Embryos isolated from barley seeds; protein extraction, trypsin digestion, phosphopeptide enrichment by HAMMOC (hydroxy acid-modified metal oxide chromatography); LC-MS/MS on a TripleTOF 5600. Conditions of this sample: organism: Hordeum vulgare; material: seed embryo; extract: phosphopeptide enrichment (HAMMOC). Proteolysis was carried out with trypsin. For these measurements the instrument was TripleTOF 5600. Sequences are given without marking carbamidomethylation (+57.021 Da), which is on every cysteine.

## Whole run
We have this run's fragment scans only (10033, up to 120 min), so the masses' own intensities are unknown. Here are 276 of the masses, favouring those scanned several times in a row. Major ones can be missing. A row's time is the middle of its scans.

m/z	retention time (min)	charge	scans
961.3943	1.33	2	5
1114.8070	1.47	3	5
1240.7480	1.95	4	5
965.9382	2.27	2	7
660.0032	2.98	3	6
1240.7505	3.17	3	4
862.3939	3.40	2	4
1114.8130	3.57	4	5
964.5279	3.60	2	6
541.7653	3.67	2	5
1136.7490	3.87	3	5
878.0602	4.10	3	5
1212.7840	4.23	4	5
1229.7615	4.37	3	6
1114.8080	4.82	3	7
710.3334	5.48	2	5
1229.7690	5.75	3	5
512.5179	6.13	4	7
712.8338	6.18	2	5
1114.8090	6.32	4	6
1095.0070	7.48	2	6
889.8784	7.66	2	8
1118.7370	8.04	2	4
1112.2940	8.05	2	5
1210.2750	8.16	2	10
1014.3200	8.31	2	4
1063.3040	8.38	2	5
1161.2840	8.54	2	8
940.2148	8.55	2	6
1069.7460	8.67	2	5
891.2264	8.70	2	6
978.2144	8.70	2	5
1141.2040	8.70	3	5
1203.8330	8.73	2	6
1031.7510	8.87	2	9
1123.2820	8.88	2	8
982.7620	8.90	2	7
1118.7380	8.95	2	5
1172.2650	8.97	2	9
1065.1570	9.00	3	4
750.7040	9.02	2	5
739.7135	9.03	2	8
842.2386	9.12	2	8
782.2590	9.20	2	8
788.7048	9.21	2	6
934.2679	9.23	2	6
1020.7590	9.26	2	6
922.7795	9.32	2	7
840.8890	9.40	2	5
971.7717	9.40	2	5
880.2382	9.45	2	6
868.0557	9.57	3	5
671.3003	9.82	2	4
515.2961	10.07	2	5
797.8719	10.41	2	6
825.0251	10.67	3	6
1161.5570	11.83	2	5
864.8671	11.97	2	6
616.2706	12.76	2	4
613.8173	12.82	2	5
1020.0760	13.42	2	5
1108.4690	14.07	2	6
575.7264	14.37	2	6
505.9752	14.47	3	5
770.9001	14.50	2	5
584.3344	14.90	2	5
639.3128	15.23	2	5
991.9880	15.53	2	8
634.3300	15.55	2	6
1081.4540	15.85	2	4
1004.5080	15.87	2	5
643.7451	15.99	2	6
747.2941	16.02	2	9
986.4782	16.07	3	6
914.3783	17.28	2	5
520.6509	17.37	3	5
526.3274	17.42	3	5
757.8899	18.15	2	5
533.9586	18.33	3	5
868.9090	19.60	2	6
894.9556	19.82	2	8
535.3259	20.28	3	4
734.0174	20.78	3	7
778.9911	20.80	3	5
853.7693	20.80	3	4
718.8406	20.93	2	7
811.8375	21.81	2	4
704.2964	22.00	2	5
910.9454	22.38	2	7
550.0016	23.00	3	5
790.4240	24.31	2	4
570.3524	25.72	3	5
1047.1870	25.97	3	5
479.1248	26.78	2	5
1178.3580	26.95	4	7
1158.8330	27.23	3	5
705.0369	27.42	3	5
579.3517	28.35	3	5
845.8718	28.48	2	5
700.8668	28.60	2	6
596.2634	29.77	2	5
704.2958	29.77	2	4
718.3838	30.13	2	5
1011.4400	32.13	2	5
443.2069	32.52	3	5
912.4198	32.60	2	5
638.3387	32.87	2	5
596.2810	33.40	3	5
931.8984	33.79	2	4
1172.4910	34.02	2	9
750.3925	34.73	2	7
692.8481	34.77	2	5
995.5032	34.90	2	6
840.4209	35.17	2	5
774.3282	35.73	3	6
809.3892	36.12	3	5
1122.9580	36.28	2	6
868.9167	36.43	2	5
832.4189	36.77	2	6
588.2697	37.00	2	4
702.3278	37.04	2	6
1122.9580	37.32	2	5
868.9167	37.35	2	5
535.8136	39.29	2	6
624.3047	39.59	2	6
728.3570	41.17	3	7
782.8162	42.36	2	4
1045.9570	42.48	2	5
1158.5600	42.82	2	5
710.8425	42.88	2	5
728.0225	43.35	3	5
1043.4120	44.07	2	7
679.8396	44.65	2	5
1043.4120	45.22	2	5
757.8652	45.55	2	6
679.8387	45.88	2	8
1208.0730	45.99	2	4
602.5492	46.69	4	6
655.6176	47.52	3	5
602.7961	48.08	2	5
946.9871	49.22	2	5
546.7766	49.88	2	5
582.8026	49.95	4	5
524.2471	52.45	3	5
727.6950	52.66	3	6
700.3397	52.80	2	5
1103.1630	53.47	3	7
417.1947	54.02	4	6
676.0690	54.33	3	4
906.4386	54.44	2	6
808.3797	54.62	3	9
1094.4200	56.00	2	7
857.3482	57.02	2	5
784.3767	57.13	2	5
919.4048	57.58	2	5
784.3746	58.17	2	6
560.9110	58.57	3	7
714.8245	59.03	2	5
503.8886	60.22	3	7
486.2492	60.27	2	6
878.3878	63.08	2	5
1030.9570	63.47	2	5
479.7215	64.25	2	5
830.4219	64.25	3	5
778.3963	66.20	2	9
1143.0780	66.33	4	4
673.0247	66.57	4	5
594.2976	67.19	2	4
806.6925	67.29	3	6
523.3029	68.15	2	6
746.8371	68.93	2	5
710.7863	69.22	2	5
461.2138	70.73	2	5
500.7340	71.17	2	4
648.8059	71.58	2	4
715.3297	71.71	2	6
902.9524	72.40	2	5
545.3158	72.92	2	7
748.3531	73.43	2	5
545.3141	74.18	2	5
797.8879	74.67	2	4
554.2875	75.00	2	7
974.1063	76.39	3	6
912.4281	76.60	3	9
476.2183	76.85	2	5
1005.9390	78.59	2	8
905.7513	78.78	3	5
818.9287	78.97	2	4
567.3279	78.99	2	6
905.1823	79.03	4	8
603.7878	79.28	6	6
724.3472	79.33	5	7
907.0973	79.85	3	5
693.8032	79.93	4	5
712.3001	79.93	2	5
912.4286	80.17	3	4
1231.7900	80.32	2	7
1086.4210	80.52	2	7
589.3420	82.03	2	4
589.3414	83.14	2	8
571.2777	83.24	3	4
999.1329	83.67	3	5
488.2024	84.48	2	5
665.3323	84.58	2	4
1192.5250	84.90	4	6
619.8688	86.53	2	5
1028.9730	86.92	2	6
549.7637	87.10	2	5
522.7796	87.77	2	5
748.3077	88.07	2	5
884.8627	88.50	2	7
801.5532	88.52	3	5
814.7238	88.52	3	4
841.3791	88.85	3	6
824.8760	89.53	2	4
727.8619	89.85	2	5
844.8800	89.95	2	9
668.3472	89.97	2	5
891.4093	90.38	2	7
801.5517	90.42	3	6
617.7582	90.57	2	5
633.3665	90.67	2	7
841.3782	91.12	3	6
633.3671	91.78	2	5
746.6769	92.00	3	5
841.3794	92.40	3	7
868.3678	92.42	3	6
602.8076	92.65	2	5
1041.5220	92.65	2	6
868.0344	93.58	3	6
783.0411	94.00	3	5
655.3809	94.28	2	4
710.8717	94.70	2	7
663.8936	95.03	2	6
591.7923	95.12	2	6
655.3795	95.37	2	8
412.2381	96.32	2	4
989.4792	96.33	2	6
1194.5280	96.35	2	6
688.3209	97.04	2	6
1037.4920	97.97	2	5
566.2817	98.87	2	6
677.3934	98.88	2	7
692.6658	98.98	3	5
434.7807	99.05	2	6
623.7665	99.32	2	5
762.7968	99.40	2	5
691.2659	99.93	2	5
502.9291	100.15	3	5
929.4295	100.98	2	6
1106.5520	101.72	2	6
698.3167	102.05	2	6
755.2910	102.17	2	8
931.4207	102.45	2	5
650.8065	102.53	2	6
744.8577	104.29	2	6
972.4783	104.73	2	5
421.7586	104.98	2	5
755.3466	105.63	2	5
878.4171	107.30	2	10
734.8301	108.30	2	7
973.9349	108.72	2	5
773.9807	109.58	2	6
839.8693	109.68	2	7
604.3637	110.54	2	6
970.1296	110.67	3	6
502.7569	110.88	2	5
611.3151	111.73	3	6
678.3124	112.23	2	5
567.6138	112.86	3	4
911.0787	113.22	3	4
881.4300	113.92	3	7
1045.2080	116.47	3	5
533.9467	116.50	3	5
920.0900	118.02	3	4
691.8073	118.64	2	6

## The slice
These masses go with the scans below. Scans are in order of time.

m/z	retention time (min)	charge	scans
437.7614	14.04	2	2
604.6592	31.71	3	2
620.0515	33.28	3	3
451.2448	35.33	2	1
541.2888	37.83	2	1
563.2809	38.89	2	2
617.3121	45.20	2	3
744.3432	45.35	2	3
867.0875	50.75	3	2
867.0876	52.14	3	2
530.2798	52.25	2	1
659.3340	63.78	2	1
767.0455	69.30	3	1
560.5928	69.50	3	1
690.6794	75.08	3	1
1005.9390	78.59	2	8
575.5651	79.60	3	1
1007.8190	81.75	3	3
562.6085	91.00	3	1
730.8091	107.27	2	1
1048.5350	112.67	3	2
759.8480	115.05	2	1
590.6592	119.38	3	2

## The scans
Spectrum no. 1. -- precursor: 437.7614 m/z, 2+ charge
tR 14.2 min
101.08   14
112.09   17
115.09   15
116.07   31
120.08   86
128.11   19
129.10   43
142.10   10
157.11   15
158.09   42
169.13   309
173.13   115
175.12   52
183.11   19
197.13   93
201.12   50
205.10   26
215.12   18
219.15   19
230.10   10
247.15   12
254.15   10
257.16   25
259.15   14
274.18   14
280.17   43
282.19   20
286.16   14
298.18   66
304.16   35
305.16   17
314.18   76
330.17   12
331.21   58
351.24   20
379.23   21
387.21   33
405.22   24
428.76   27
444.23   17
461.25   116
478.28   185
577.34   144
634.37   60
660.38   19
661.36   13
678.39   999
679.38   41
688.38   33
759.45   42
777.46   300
What each peak is: 175.12 is y1 +R, 274.18 is y2 +V, 331.21 is y3 +G, 478.28 is y4 +F, 577.34 is y5 +V, 678.39 is y6 +T, 777.46 is y7 +V, 197.13 is b2 +PV, 298.18 is b3 +T, 158.09 is y1-NH3, 257.16 is y2-NH3, 314.18 is y3-NH3, 461.25 is y4-NH3, 660.38 is y6-H2O, 661.36 is y6-NH3, 759.45 is y7-H2O, 280.17 is b3-H2O, 379.23 is b4-H2O, 169.13 is a2, 428.76 is precursor-H2O++, 173.13 is internal-VT-CO, 183.11 is internal-VT-H2O, 201.12 is internal-VT, 304.16 is internal-VFG, 112.09 is imm R-NH3, 120.08 is imm F
Sequence: PVTVFGVR, 0.99

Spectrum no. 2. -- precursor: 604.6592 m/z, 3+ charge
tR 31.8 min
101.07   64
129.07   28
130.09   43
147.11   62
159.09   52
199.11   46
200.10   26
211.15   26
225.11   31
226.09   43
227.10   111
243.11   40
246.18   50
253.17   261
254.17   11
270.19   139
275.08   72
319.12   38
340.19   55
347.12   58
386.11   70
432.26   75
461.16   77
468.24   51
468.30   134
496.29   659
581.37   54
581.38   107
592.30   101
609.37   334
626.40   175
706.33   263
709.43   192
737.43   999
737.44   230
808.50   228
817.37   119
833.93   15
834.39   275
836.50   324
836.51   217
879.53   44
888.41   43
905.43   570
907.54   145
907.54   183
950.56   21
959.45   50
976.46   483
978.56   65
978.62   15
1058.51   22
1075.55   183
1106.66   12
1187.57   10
What each peak is: 147.11 is y1 +K, 246.18 is y2 +V, 432.26 is y3 +W, 592.30 is y4 +C, 706.33 is y5 +N, 834.39 is y6 +Q, 905.43 is y7 +A, 976.46 is y8 +A, 270.19 is b2 +LR, 496.29 is b4 +PE, 609.37 is b5 +I, 737.43 is b6 +Q, 836.50 is b7 +V, 907.54 is b8 +A, 978.56 is b9 +A, 130.09 is y1-NH3, 817.37 is y6-NH3, 888.41 is y7-NH3, 959.45 is y8-NH3, 1058.51 is y9-NH3, 253.17 is b2-NH3, 468.30 is a4, 581.38 is a5, 709.43 is a6, 808.50 is a7, 200.10 is internal-AQ, 227.10 is internal-PE, 243.11 is internal-QN, 275.08 is internal-NC, 340.19 is internal-PEI, 461.16 is internal-NCW, 101.07 is imm Q, 159.09 is imm W
Sequence: LRPEIQVAAQNCWVK, 0.99

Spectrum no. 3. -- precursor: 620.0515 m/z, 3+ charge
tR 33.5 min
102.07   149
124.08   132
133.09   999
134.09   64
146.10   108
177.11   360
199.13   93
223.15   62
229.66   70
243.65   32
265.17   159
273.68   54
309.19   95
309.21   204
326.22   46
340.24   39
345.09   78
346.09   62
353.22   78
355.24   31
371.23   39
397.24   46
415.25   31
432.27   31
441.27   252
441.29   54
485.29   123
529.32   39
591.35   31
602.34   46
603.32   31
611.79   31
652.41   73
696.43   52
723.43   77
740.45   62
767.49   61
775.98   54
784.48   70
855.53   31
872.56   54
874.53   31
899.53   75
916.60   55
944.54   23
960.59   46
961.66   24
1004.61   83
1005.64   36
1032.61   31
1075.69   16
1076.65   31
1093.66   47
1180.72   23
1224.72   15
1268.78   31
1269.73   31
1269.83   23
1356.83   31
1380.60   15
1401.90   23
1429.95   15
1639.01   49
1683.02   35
What each peak is: none made
Sequence: unidentified

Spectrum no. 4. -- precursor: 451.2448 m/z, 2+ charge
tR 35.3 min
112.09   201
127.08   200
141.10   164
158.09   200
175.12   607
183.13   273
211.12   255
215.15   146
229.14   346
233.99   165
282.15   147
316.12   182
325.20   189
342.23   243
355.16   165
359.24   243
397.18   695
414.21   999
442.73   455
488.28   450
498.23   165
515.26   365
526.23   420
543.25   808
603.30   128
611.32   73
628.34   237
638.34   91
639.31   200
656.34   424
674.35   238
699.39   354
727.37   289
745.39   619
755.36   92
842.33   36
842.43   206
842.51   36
What each peak is: 175.12 is y1 +R, 359.24 is y3 +IA, 488.28 is y4 +E, 603.30 is y5 +D, 674.35 is y6 +A, 745.39 is y7 +A, 414.21 is b4, 543.25 is b5 +E, 656.34 is b6 +I, 727.37 is b7 +A, 158.09 is y1-NH3, 211.12 is b2-NH3, 282.15 is b3-NH3, 397.18 is b4-NH3, 526.23 is b5-NH3, 639.31 is b6-NH3, 515.26 is a5, 628.34 is a6, 442.73 is precursor-NH3++, 112.09 is imm R-NH3
Sequence: RAADEIAR, 0.99

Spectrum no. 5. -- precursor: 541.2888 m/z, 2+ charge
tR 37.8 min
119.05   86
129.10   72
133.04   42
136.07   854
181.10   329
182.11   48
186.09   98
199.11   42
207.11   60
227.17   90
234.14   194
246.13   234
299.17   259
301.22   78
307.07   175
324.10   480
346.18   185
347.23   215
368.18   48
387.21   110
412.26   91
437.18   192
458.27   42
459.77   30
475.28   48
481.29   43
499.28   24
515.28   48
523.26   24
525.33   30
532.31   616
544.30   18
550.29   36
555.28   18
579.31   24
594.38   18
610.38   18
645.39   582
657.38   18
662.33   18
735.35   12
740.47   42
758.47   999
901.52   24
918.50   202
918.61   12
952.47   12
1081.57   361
What each peak is: 234.14 is y2 +SK, 347.23 is y3 +L, 475.28 is y4 +Q, 532.31 is y5 +G, 645.39 is y6 +L, 758.47 is y7 +L, 918.50 is y8 +C, 324.10 is b2 +YC, 437.18 is b3 +L, 735.35 is b6 +LGQ, 129.10 is y1-H2O, 515.28 is y5-NH3, 186.09 is internal-GQ, 299.17 is internal-LGQ, 412.26 is internal-LLGQ, 133.04 is imm C(cam), 136.07 is imm Y
Sequence: YCLLGQLSK, 0.99

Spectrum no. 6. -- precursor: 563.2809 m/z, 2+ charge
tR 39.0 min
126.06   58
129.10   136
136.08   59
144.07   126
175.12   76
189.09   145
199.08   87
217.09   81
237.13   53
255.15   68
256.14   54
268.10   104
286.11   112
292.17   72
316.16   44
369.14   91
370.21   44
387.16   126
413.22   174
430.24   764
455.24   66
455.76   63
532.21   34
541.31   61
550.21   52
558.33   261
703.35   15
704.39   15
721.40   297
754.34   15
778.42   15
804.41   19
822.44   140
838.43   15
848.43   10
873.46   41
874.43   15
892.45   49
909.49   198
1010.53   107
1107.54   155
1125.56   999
What each peak is: 175.12 is y1 +R, 430.24 is y4 +PGT, 558.33 is y5 +K, 721.40 is y6 +Y, 822.44 is y7 +T, 909.49 is y8 +S, 455.24 is y8++, 1010.53 is y9 +T, 217.09 is b2 +DT, 316.16 is y3-NH3, 413.22 is y4-NH3, 541.31 is y5-NH3, 892.45 is y8-NH3, 286.11 is b3-H2O, 387.16 is b4-H2O, 550.21 is b5-H2O, 189.09 is a2, 1125.56 is precursor, 292.17 is internal-YK, 136.08 is imm Y
Sequence: DTSTYKPGTR, 0.99

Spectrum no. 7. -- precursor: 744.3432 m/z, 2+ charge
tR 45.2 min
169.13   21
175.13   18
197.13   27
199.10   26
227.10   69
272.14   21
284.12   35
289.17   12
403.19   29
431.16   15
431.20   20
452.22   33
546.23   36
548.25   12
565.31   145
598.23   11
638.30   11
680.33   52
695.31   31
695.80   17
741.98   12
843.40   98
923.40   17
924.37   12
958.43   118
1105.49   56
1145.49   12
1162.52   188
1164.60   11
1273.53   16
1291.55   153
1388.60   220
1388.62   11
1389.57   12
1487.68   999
What each peak is: 452.22 is y3 +YNR, 565.31 is y4 +L, 680.33 is y5 +D, 843.40 is y6 +Y, 958.43 is y7 +D, 1105.49 is y8 +F, 1162.52 is y9 +G, 1291.55 is y10 +E, 1388.62 is y11 +P, 197.13 is b2 +VP, 923.40 is b8, 272.14 is y2-NH3, 1145.49 is y9-NH3, 1273.53 is y10-H2O, 169.13 is a2, 1487.68 is precursor, 284.12 is internal-PEG
Sequence: VPEGFDYDLYNR, 0.99

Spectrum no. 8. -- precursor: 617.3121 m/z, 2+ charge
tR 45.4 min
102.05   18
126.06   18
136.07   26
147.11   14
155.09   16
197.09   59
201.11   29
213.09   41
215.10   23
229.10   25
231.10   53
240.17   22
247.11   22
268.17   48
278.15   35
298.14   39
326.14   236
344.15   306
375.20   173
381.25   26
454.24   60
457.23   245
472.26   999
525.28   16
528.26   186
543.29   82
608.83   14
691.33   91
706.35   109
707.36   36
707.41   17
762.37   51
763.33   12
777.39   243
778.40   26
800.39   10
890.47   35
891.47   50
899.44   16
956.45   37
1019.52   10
What each peak is: 147.11 is y1 +K, 278.15 is y2 +M, 375.20 is y3 +P, 472.26 is y4 +P, 543.29 is y5 +A, 706.35 is y6 +Y, 777.39 is y7 +A, 890.47 is y8 +L, 1019.52 is y9 +E, 215.10 is b2 +[Acetyl]-AT, 344.15 is b3 +E, 457.23 is b4 +L, 528.26 is b5 +A, 691.33 is b6 +Y, 762.37 is b7 +A, 956.45 is b9 +PP, 197.09 is b2-H2O, 326.14 is b3-H2O, 229.10 is internal-PM, 231.10 is internal-TE, 102.05 is imm E, 136.07 is imm Y
Sequence: [Acetyl]-ATELAYAPPMK, 0.99

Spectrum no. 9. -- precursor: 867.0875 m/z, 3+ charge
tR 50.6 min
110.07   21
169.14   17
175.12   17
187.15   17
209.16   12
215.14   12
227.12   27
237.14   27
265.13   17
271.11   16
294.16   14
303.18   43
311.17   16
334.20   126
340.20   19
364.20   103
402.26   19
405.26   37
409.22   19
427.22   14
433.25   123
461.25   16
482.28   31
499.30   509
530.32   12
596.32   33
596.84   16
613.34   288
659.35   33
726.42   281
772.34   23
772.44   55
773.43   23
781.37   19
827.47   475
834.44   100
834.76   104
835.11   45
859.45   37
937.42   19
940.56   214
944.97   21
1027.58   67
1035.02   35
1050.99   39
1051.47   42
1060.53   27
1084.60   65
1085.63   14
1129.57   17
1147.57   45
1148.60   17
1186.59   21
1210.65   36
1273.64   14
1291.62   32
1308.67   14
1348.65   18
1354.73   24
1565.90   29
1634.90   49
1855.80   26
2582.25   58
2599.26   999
What each peak is: 175.12 is y1 +R, 303.18 is y2 +Q, 499.30 is y4 +PV, 613.34 is y5 +N, 726.42 is y6 +L, 827.47 is y7 +T, 940.56 is y8 +L, 1027.58 is y9 +S, 1084.60 is y10 +G, 433.25 is b4, 659.35 is b6 +PE, 772.44 is b7 +L, 859.45 is b8 +S, 1060.53 is b11 +SGG, 1147.57 is b12 +S, 1291.62 is b14 +GS, 1348.65 is b15 +G, 937.42 is b20++, 1050.99 is b22++ +LN, 596.32 is y5-NH3, 1210.65 is y12-H3PO4, 1354.73 is y14-H3PO4, 1035.02 is y22-H3PO4++, 1129.57 is b12-H2O, 1186.59 is b13-H2O, 1273.64 is b14-H2O, 781.37 is b18-H3PO4++, 1855.80 is b20-H2O, 944.97 is b21-H3PO4++, 169.14 is a2, 405.26 is a4, 834.44 is precursor-H3PO4+++, 2599.26 is precursor, 215.14 is internal-LT, 311.17 is internal-NPV, 110.07 is imm H
Sequence: PVHVPELSSGGSGSGS[Phospho]GSLTLNPVQR, 0.99

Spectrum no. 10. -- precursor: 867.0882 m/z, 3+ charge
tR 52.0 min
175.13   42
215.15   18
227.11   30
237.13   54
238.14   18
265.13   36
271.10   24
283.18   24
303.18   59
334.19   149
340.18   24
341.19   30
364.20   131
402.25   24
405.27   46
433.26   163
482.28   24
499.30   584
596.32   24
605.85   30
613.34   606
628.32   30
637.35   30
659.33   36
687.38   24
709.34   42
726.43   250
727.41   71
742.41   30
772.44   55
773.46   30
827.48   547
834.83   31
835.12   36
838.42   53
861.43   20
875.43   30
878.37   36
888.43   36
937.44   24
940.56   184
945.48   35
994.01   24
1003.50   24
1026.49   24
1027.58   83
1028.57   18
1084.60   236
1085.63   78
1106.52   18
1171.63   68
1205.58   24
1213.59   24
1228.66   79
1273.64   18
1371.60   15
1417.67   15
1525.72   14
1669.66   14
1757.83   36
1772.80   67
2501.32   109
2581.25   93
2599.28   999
What each peak is: 303.18 is y2 +QR, 402.25 is y3 +V, 499.30 is y4 +P, 613.34 is y5 +N, 726.43 is y6 +L, 827.48 is y7 +T, 940.56 is y8 +L, 1027.58 is y9 +S, 1084.60 is y10 +G, 1171.63 is y11 +S, 1228.66 is y12 +G, 334.19 is b3 +PVH, 433.26 is b4 +V, 772.44 is b7 +PEL, 1371.60 is b14, 1772.80 is b19, 937.44 is b20++ +T, 482.28 is y4-NH3, 596.32 is y5-NH3, 1026.49 is y21-H2O++, 1273.64 is b14-H3PO4, 1417.67 is b16-H3PO4, 709.34 is b16-H3PO4++, 888.43 is b20-H3PO4++, 405.27 is a4, 861.43 is precursor-NH3+++, 2599.28 is precursor
Sequence: PVHVPELSSGGS[Phospho]GSGSGSLTLNPVQR, 0.35; alternatively PVHVPELS[Phospho]SGGSGSGSGSLTLNPVQR, 0.30; alternatively PVHVPELSS[Phospho]GGSGSGSGSLTLNPVQR, 0.20; alternatively PVHVPELSSGGSGS[Phospho]GSGSLTLNPVQR, 0.10
The doubt is over which residue is modified.

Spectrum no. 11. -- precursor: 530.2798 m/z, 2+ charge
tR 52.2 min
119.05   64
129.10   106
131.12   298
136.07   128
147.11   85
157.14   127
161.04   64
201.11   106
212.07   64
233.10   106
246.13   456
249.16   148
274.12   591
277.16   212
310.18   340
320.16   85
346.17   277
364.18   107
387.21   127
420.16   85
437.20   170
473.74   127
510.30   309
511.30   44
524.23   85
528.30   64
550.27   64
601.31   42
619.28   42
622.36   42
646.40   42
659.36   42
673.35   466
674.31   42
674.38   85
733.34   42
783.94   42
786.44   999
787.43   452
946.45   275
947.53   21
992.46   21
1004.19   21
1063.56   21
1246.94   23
What each peak is: 147.11 is y1 +K, 310.18 is y2 +Y, 510.30 is y4 +SL, 673.35 is y5 +Y, 786.44 is y6 +L, 946.45 is y7 +C, 473.74 is y7++, 274.12 is b2 +LC, 387.21 is b3 +L, 550.27 is b4 +Y, 129.10 is y1-H2O, 364.18 is internal-LYS
Sequence: LCLYSLYK, 0.99

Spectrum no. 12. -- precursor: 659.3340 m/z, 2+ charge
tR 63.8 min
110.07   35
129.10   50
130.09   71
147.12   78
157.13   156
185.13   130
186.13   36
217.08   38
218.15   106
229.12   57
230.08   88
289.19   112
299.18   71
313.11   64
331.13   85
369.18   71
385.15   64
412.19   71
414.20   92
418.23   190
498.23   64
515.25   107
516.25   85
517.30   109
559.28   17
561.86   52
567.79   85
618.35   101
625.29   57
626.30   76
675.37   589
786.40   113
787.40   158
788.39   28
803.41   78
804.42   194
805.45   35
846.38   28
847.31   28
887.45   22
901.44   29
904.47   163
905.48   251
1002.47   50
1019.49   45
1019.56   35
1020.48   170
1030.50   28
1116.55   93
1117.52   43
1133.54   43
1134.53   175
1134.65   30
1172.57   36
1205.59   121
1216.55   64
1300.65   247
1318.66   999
What each peak is: 218.15 is y2 +AK, 289.19 is y3 +A, 418.23 is y4 +E, 517.30 is y5 +V, 618.35 is y6 +T, 675.37 is y7 +G, 803.41 is y8 +Q, 904.47 is y9 +T, 1019.49 is y10 +D, 1133.54 is y11 +N, 185.13 is b2 +LA, 299.18 is b3 +N, 414.20 is b4 +D, 515.25 is b5 +T, 786.40 is y8-NH3, 887.45 is y9-NH3, 1002.47 is y10-NH3, 498.23 is b5-NH3, 625.29 is b6-H2O, 157.13 is a2, 331.13 is internal-NDT
Sequence: LANDTQGTVEAAK, 0.99

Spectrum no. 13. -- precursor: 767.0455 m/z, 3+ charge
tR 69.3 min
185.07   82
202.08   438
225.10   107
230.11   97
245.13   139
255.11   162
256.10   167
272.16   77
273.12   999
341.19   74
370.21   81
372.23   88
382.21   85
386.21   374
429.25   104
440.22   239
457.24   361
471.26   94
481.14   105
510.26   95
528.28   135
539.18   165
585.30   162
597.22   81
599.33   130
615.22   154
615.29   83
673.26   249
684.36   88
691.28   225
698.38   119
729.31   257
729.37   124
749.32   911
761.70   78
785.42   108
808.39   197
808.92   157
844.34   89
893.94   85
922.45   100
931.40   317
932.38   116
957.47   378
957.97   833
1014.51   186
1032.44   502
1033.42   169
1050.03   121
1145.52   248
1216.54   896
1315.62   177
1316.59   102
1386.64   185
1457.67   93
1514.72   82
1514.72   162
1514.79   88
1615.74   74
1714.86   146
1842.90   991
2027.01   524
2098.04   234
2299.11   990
What each peak is: 615.29 is y5, 844.34 is y7 +DN, 931.40 is y8 +S, 1032.44 is y9 +T, 1145.52 is y10 +L, 1216.54 is y11 +A, 1315.62 is y12 +V, 1386.64 is y13 +A, 1457.67 is y14 +A, 1514.72 is y15 +G, 1615.74 is y16 +T, 808.39 is y16++, 1714.86 is y17 +V, 1842.90 is y19 +GA, 957.47 is y20++ +A, 2027.01 is y21 +L, 2098.04 is y22 +A, 202.08 is b2 +NS, 273.12 is b3 +A, 386.21 is b4 +L, 457.24 is b5 +A, 585.30 is b7 +GA, 684.36 is b8 +V, 785.42 is b9 +T, 255.11 is b3-H2O, 256.10 is b3-NH3, 429.25 is a5, 230.11 is internal-TGA, 272.16 is internal-SAL, 957.97 is y20++ iso1
Sequence: NSALAGAVTGAAVALTSDNSSHER, 0.99

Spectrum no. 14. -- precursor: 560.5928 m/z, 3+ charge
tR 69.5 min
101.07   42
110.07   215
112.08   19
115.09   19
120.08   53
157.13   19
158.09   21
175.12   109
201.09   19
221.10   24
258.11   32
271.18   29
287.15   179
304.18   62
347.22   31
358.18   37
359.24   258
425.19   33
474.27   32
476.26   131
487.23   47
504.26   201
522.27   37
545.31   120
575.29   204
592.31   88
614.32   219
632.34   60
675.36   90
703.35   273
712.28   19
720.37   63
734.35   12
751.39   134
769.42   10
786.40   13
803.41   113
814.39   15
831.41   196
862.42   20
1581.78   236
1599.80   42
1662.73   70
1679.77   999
What each peak is: 175.12 is y1 +R, 359.24 is y3 +AI, 474.27 is y4 +D, 545.31 is y5 +A, 425.19 is y7++ +HS[Phospho], 304.18 is b2 +FR, 504.26 is b4 +AE, 575.29 is b5 +A, 703.35 is b6 +Q, 831.41 is b7 +Q, 158.09 is y1-NH3, 271.18 is y2-NH3, 614.32 is y6-H3PO4, 751.39 is y7-H3PO4, 287.15 is b2-NH3, 358.18 is b3-NH3, 487.23 is b4-NH3, 814.39 is b7-NH3, 347.22 is a3, 476.26 is a4, 675.36 is a6, 1679.77 is precursor, 201.09 is internal-AE, 258.11 is internal-ADA, 110.07 is imm H, 120.08 is imm F
Sequence: FRAEAQQHS[Phospho]ADAIR, 0.99

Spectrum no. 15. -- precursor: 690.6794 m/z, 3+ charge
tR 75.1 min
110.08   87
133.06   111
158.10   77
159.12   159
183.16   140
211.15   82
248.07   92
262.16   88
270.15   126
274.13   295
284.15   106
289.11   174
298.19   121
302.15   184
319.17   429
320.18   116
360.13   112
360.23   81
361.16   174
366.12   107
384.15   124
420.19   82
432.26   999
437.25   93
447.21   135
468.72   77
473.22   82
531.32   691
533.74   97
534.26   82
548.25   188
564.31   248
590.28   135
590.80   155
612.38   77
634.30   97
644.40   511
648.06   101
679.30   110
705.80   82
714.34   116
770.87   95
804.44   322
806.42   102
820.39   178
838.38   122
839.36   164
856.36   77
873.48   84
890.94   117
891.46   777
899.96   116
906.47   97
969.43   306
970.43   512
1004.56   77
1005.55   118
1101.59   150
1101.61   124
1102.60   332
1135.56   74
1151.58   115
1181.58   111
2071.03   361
What each peak is: 319.17 is y3 +GSR, 432.26 is y4 +I, 531.32 is y5 +V, 644.40 is y6 +L, 804.44 is y7 +C, 891.46 is y8 +S, 1004.56 is y9 +I, 1101.61 is y10 +P, 473.22 is b4, 838.38 is b7 +IHD, 969.43 is b8 +M, 533.74 is b9++ +P, 590.28 is b10++ +I, 820.39 is b7-H2O, 248.07 is internal-SC
Sequence: LCQAIHDMPISCLVIGSR, 0.99

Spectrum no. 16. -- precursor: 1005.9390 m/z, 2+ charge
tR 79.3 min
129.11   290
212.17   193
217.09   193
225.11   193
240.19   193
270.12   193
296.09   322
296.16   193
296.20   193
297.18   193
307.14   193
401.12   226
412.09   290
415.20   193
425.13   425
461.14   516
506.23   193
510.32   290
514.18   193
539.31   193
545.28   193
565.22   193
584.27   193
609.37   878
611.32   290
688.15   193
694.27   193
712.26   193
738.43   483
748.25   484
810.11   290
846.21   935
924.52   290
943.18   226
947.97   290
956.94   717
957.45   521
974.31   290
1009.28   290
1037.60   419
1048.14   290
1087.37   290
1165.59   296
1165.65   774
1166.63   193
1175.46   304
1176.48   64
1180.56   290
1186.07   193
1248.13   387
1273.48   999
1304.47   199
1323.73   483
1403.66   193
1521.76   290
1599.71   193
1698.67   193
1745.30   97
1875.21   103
What each peak is: 974.31 is y8, 1087.37 is y9 +L, 1273.48 is y10 +W, 510.32 is b5, 609.37 is b6 +V, 738.43 is b7 +E, 924.52 is b8 +W, 1037.60 is b9 +L, 1165.65 is b10 +Q, 1323.73 is b12 +SA, 461.14 is y4-H3PO4, 748.25 is y7-H3PO4, 1175.46 is y10-H3PO4, 1599.71 is y14-H3PO4, 1521.76 is b14-H3PO4, 956.94 is precursor-H3PO4++, 296.20 is internal-PVV, 611.32 is internal-PVVEW
Sequence: NAKPVVEWLQSAES[Phospho]DEE, 0.90; alternatively NAKPVVEWLQS[Phospho]AESDEE, 0.05
The doubt is over which residue is modified.

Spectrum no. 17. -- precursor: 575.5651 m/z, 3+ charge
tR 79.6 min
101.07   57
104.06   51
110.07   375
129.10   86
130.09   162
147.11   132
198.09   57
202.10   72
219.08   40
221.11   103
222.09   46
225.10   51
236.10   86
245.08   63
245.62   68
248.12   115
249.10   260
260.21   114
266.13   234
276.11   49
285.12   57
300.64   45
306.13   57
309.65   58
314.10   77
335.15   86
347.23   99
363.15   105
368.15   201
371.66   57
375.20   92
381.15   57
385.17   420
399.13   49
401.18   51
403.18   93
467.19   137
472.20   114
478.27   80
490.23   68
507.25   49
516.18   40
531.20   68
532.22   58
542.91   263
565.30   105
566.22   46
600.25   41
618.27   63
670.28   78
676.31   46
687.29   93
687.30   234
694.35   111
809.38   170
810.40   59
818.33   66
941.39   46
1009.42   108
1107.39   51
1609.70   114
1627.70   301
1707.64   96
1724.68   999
What each peak is: 147.11 is y1 +K, 347.23 is y3 +SI, 478.27 is y4 +M, 565.30 is y5 +S, 694.35 is y6 +E, 809.38 is y7 +D, 1107.39 is y9 +S[Phospho]M, 266.13 is b2 +HQ, 403.18 is b3 +H, 202.10 is b3++, 618.27 is b5 +SQ, 309.65 is b5++, 516.18 is b8++ +S[Phospho]MD, 129.10 is y1-H2O, 130.09 is y1-NH3, 1009.42 is y9-H3PO4, 249.10 is b2-NH3, 385.17 is b3-H2O, 472.20 is b4-H2O, 300.64 is b5-H2O++, 687.29 is b6-H3PO4, 818.33 is b7-H3PO4, 467.19 is b8-H3PO4++, 542.91 is precursor-H3PO4+++, 1724.68 is precursor, 219.08 is internal-SM, 245.08 is internal-DE, 101.07 is imm Q, 104.06 is imm M, 110.07 is imm H
Sequence: HQHSQS[Phospho]MDESMSIK, 0.55; alternatively HQHS[Phospho]QSMDESMSIK, 0.40
The doubt is over which residue is modified.

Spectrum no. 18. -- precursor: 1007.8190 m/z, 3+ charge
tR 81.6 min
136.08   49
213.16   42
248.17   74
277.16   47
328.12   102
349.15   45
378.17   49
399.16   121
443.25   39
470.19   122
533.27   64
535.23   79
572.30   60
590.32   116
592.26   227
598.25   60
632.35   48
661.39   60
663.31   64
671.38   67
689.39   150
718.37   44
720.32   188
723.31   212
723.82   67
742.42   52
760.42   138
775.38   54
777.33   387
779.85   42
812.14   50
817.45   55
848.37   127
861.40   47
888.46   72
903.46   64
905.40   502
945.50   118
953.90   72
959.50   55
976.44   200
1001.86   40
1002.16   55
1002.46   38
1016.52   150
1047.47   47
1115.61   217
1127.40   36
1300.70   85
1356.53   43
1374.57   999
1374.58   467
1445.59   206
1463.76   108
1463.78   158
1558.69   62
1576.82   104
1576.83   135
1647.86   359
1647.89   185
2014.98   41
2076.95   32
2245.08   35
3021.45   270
What each peak is: 535.23 is y5, 592.26 is y6 +G, 720.32 is y8 +GA, 777.33 is y9 +G, 848.37 is y10 +A, 905.40 is y11 +G, 976.44 is y12 +A, 1047.47 is y13 +A, 1374.58 is y16 +PDD, 1445.59 is y17 +A, 723.31 is y17++, 1558.69 is y18 +L, 779.85 is y18++, 861.40 is y19++ +Y, 2076.95 is y23, 443.25 is b4, 590.32 is b5 +F, 689.39 is b6 +V, 760.42 is b7 +A, 817.45 is b8 +G, 945.50 is b9 +Q, 1016.52 is b10 +A, 1115.61 is b11 +V, 1300.70 is b13 +GQ, 1463.76 is b14 +Y, 1576.83 is b15 +L, 1647.86 is b16 +A, 2245.08 is b23, 572.30 is b5-H2O, 671.38 is b6-H2O, 742.42 is b7-H2O, 661.39 is a6, 1002.16 is precursor-NH3+++, 3021.45 is precursor, 349.15 is internal-GQY, 470.19 is internal-PDDAA, 136.08 is imm Y
Sequence: IVTEFVAGQAVGQYLAPDDAAGAGGAGGDDTK, 0.99

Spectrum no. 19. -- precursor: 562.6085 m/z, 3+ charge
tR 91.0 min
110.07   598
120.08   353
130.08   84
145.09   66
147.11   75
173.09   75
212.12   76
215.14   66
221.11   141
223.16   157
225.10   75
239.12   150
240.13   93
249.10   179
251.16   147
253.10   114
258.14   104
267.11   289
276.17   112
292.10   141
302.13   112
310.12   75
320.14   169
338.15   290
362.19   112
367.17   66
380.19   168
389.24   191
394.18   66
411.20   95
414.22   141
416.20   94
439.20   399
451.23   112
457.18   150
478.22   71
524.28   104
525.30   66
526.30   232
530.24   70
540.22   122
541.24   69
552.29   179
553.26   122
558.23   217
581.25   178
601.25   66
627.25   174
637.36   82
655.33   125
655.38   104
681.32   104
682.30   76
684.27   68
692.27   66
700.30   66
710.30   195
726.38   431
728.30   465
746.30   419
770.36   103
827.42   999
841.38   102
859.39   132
What each peak is: 147.11 is y1 +K, 389.24 is y3 +IE, 526.30 is y4 +H, 726.38 is y6 +AE, 827.42 is y7 +T, 414.22 is y7++, 457.18 is b4, 558.23 is b5 +T, 746.30 is b7 +ST, 859.39 is b8 +I, 770.36 is b14++, 130.08 is y1-NH3, 258.14 is y2-H2O, 540.22 is b5-H2O, 627.25 is b6-H2O, 728.30 is b7-H2O, 841.38 is b8-H2O, 530.24 is a5, 173.09 is internal-TA, 215.14 is internal-TI, 249.10 is internal-EH-H2O, 267.11 is internal-EH, 380.19 is internal-EHI, 439.20 is internal-TAEH, 110.07 is imm H, 120.08 is imm F
Sequence: FGDHTSTITAEHIEK, 0.99

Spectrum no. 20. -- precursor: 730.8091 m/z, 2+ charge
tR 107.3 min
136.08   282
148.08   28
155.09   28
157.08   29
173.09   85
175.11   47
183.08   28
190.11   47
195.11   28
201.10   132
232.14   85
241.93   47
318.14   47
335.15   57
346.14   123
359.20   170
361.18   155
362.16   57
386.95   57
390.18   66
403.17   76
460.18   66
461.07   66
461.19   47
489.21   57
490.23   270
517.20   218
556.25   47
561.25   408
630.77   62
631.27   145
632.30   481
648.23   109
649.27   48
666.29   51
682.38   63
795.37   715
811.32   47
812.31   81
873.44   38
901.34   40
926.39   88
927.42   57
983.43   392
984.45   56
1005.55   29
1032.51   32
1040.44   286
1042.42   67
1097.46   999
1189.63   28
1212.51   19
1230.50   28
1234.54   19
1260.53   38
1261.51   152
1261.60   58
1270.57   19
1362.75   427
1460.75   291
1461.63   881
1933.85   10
What each peak is: 232.14 is y2 +GR, 361.18 is y3 +E, 490.23 is y4 +E, 561.25 is y5 +A, 632.30 is y6 +A, 795.37 is y7 +Y, 926.39 is y8 +M, 983.43 is y9 +G, 1040.44 is y10 +G, 1097.46 is y11 +G, 1260.53 is y12 +Y, 630.77 is y12++, 666.29 is y13++ +A, 183.08 is b2-H2O, 346.14 is b3-H2O, 460.18 is b5-H2O, 517.20 is b6-H2O, 811.32 is b8-H2O, 136.08 is imm Y
Sequence: EAYGGGMYAAEEGR, 0.99

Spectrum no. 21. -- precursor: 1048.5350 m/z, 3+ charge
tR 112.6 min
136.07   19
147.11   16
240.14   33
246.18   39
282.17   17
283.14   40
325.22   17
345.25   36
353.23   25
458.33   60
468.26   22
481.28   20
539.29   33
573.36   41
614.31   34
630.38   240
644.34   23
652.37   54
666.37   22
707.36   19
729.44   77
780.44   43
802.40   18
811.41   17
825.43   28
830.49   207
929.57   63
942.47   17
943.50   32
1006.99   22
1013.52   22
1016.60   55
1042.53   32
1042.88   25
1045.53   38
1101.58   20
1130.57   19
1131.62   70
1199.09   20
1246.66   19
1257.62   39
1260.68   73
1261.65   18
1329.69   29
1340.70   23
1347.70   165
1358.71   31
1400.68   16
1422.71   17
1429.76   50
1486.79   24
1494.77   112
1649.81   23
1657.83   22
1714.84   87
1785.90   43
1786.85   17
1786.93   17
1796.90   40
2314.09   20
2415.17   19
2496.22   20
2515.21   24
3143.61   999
What each peak is: 147.11 is y1 +K, 246.18 is y2 +V, 345.25 is y3 +V, 458.33 is y4 +L, 573.36 is y5 +D, 630.38 is y6 +G, 729.44 is y7 +V, 830.49 is y8 +T, 929.57 is y9 +V, 1016.60 is y10 +S, 1131.62 is y11 +D, 1260.68 is y12 +E, 1347.70 is y13 +S, 1494.77 is y14 +F, 1657.83 is y15 +Y, 1714.84 is y16 +G, 1785.90 is y17 +A, 1422.71 is y28++, 468.26 is b5, 539.29 is b6 +A, 652.37 is b7 +I, 780.44 is b8 +Q, 943.50 is b9 +Y, 1101.58 is b11 +GT, 1358.71 is b14 +GSI, 1429.76 is b15 +A, 1486.79 is b16 +G, 1649.81 is b17 +Y, 825.43 is b17++, 1796.90 is b18 +F, 942.47 is b19++ +S, 1006.99 is b20++ +E, 2314.09 is b23 +DSV, 2415.17 is b24 +T, 1257.62 is b25++ +V, 1329.69 is y13-H2O, 1013.52 is y20-NH3++, 283.14 is b3-NH3, 614.31 is b13-H2O++, 1340.70 is b14-H2O, 1199.09 is b24-H2O++, 2496.22 is b25-H2O, 1042.53 is precursor-H2O+++, 1042.88 is precursor-NH3+++, 3143.61 is precursor, 481.28 is internal-PAAIQ, 644.34 is internal-PAAIQY, 136.07 is imm Y
Sequence: NGKPAAIQYGTGSIAGYFSEDSVTVGDLVVK, 0.99

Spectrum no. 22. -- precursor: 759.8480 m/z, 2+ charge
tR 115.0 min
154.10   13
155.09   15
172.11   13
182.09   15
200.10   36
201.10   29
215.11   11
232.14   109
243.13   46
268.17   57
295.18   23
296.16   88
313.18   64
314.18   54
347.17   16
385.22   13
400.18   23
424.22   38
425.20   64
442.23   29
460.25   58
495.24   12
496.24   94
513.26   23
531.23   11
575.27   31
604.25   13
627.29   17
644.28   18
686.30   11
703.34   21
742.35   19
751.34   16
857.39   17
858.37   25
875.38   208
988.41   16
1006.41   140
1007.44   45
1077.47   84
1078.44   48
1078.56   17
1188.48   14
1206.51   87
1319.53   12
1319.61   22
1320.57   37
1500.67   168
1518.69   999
What each peak is: 232.14 is y2 +GR, 347.17 is y3 +D, 460.25 is y4 +L, 575.27 is y5 +D, 703.34 is y6 +Q, 875.38 is y8 +N[Deamidated]G, 1006.41 is y9 +M, 1077.47 is y10 +A, 1206.51 is y11 +E, 1319.61 is y12 +I, 200.10 is b2 +QA, 313.18 is b3 +I, 442.23 is b4 +E, 513.26 is b5 +A, 686.30 is y6-NH3, 742.35 is y7-H2O, 857.39 is y8-H2O, 858.37 is y8-NH3, 988.41 is y9-H2O, 1188.48 is y11-H2O, 295.18 is b3-H2O, 296.16 is b3-NH3, 424.22 is b4-H2O, 425.20 is b4-NH3, 496.24 is b5-NH3, 627.29 is b6-NH3, 172.11 is a2, 751.34 is precursor-NH3++, 1518.69 is precursor, 243.13 is internal-IE
Sequence: QAIEAMN[Deamidated]GQDLDGR, 0.95

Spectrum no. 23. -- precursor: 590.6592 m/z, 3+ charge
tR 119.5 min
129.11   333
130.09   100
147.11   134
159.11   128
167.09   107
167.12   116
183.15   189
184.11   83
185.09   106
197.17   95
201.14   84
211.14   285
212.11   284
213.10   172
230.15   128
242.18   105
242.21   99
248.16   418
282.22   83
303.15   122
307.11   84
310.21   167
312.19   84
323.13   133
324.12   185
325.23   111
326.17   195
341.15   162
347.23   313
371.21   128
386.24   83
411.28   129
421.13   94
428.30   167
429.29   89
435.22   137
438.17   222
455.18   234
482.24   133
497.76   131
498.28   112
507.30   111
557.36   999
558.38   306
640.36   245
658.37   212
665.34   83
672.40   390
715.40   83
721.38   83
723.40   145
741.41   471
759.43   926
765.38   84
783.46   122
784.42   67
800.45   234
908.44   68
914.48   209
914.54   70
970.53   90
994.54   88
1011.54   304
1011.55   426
What each peak is: 147.11 is y1 +K, 248.16 is y2 +T, 347.23 is y3 +V, 557.36 is y5 +PL, 672.40 is y6 +D, 800.45 is y7 +Q, 914.48 is y8 +N, 1011.55 is y9 +P, 721.38 is y13++, 242.18 is b2 +KL, 658.37 is b6, 759.43 is b7 +T, 970.53 is b9 +PN, 130.09 is y1-NH3, 230.15 is y2-H2O, 994.54 is y9-NH3, 497.76 is y9-NH3++, 312.19 is b3-NH3, 640.36 is b6-H2O, 741.41 is b7-H2O, 371.21 is b7-H2O++, 211.14 is internal-PL, 310.21 is internal-PLV, 326.17 is internal-DPL, 455.18 is internal-PNQD
Sequence: KLSVETTPNQDPLVTK, 0.99

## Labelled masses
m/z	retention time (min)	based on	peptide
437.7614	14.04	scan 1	PVTVFGVR
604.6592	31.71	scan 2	LRPEIQVAAQNCWVK
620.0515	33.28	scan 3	likely a PEG-type polymer or detergent, in a series 44.026 Da apart in neutral mass
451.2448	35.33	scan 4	RAADEIAR
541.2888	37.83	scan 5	YCLLGQLSK
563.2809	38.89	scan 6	DTSTYKPGTR
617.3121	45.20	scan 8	[Acetyl]-ATELAYAPPMK
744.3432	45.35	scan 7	VPEGFDYDLYNR
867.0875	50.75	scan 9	PVHVPELSSGGSGSGS[Phospho]GSLTLNPVQR
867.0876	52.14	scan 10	PVHVPELSSGGS[Phospho]GSGSGSLTLNPVQR (site uncertain)
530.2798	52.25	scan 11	LCLYSLYK
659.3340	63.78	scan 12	LANDTQGTVEAAK
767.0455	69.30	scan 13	NSALAGAVTGAAVALTSDNSSHER
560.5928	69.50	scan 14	FRAEAQQHS[Phospho]ADAIR
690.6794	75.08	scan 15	LCQAIHDMPISCLVIGSR
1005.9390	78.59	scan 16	NAKPVVEWLQSAES[Phospho]DEE (site uncertain)
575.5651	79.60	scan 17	HQHSQS[Phospho]MDESMSIK (site uncertain)
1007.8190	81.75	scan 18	IVTEFVAGQAVGQYLAPDDAAGAGGAGGDDTK
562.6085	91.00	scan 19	FGDHTSTITAEHIEK
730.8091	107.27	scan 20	EAYGGGMYAAEEGR
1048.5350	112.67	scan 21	NGKPAAIQYGTGSIAGYFSEDSVTVGDLVVK
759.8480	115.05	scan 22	QAIEAMN[Deamidated]GQDLDGR
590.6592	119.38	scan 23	KLSVETTPNQDPLVTK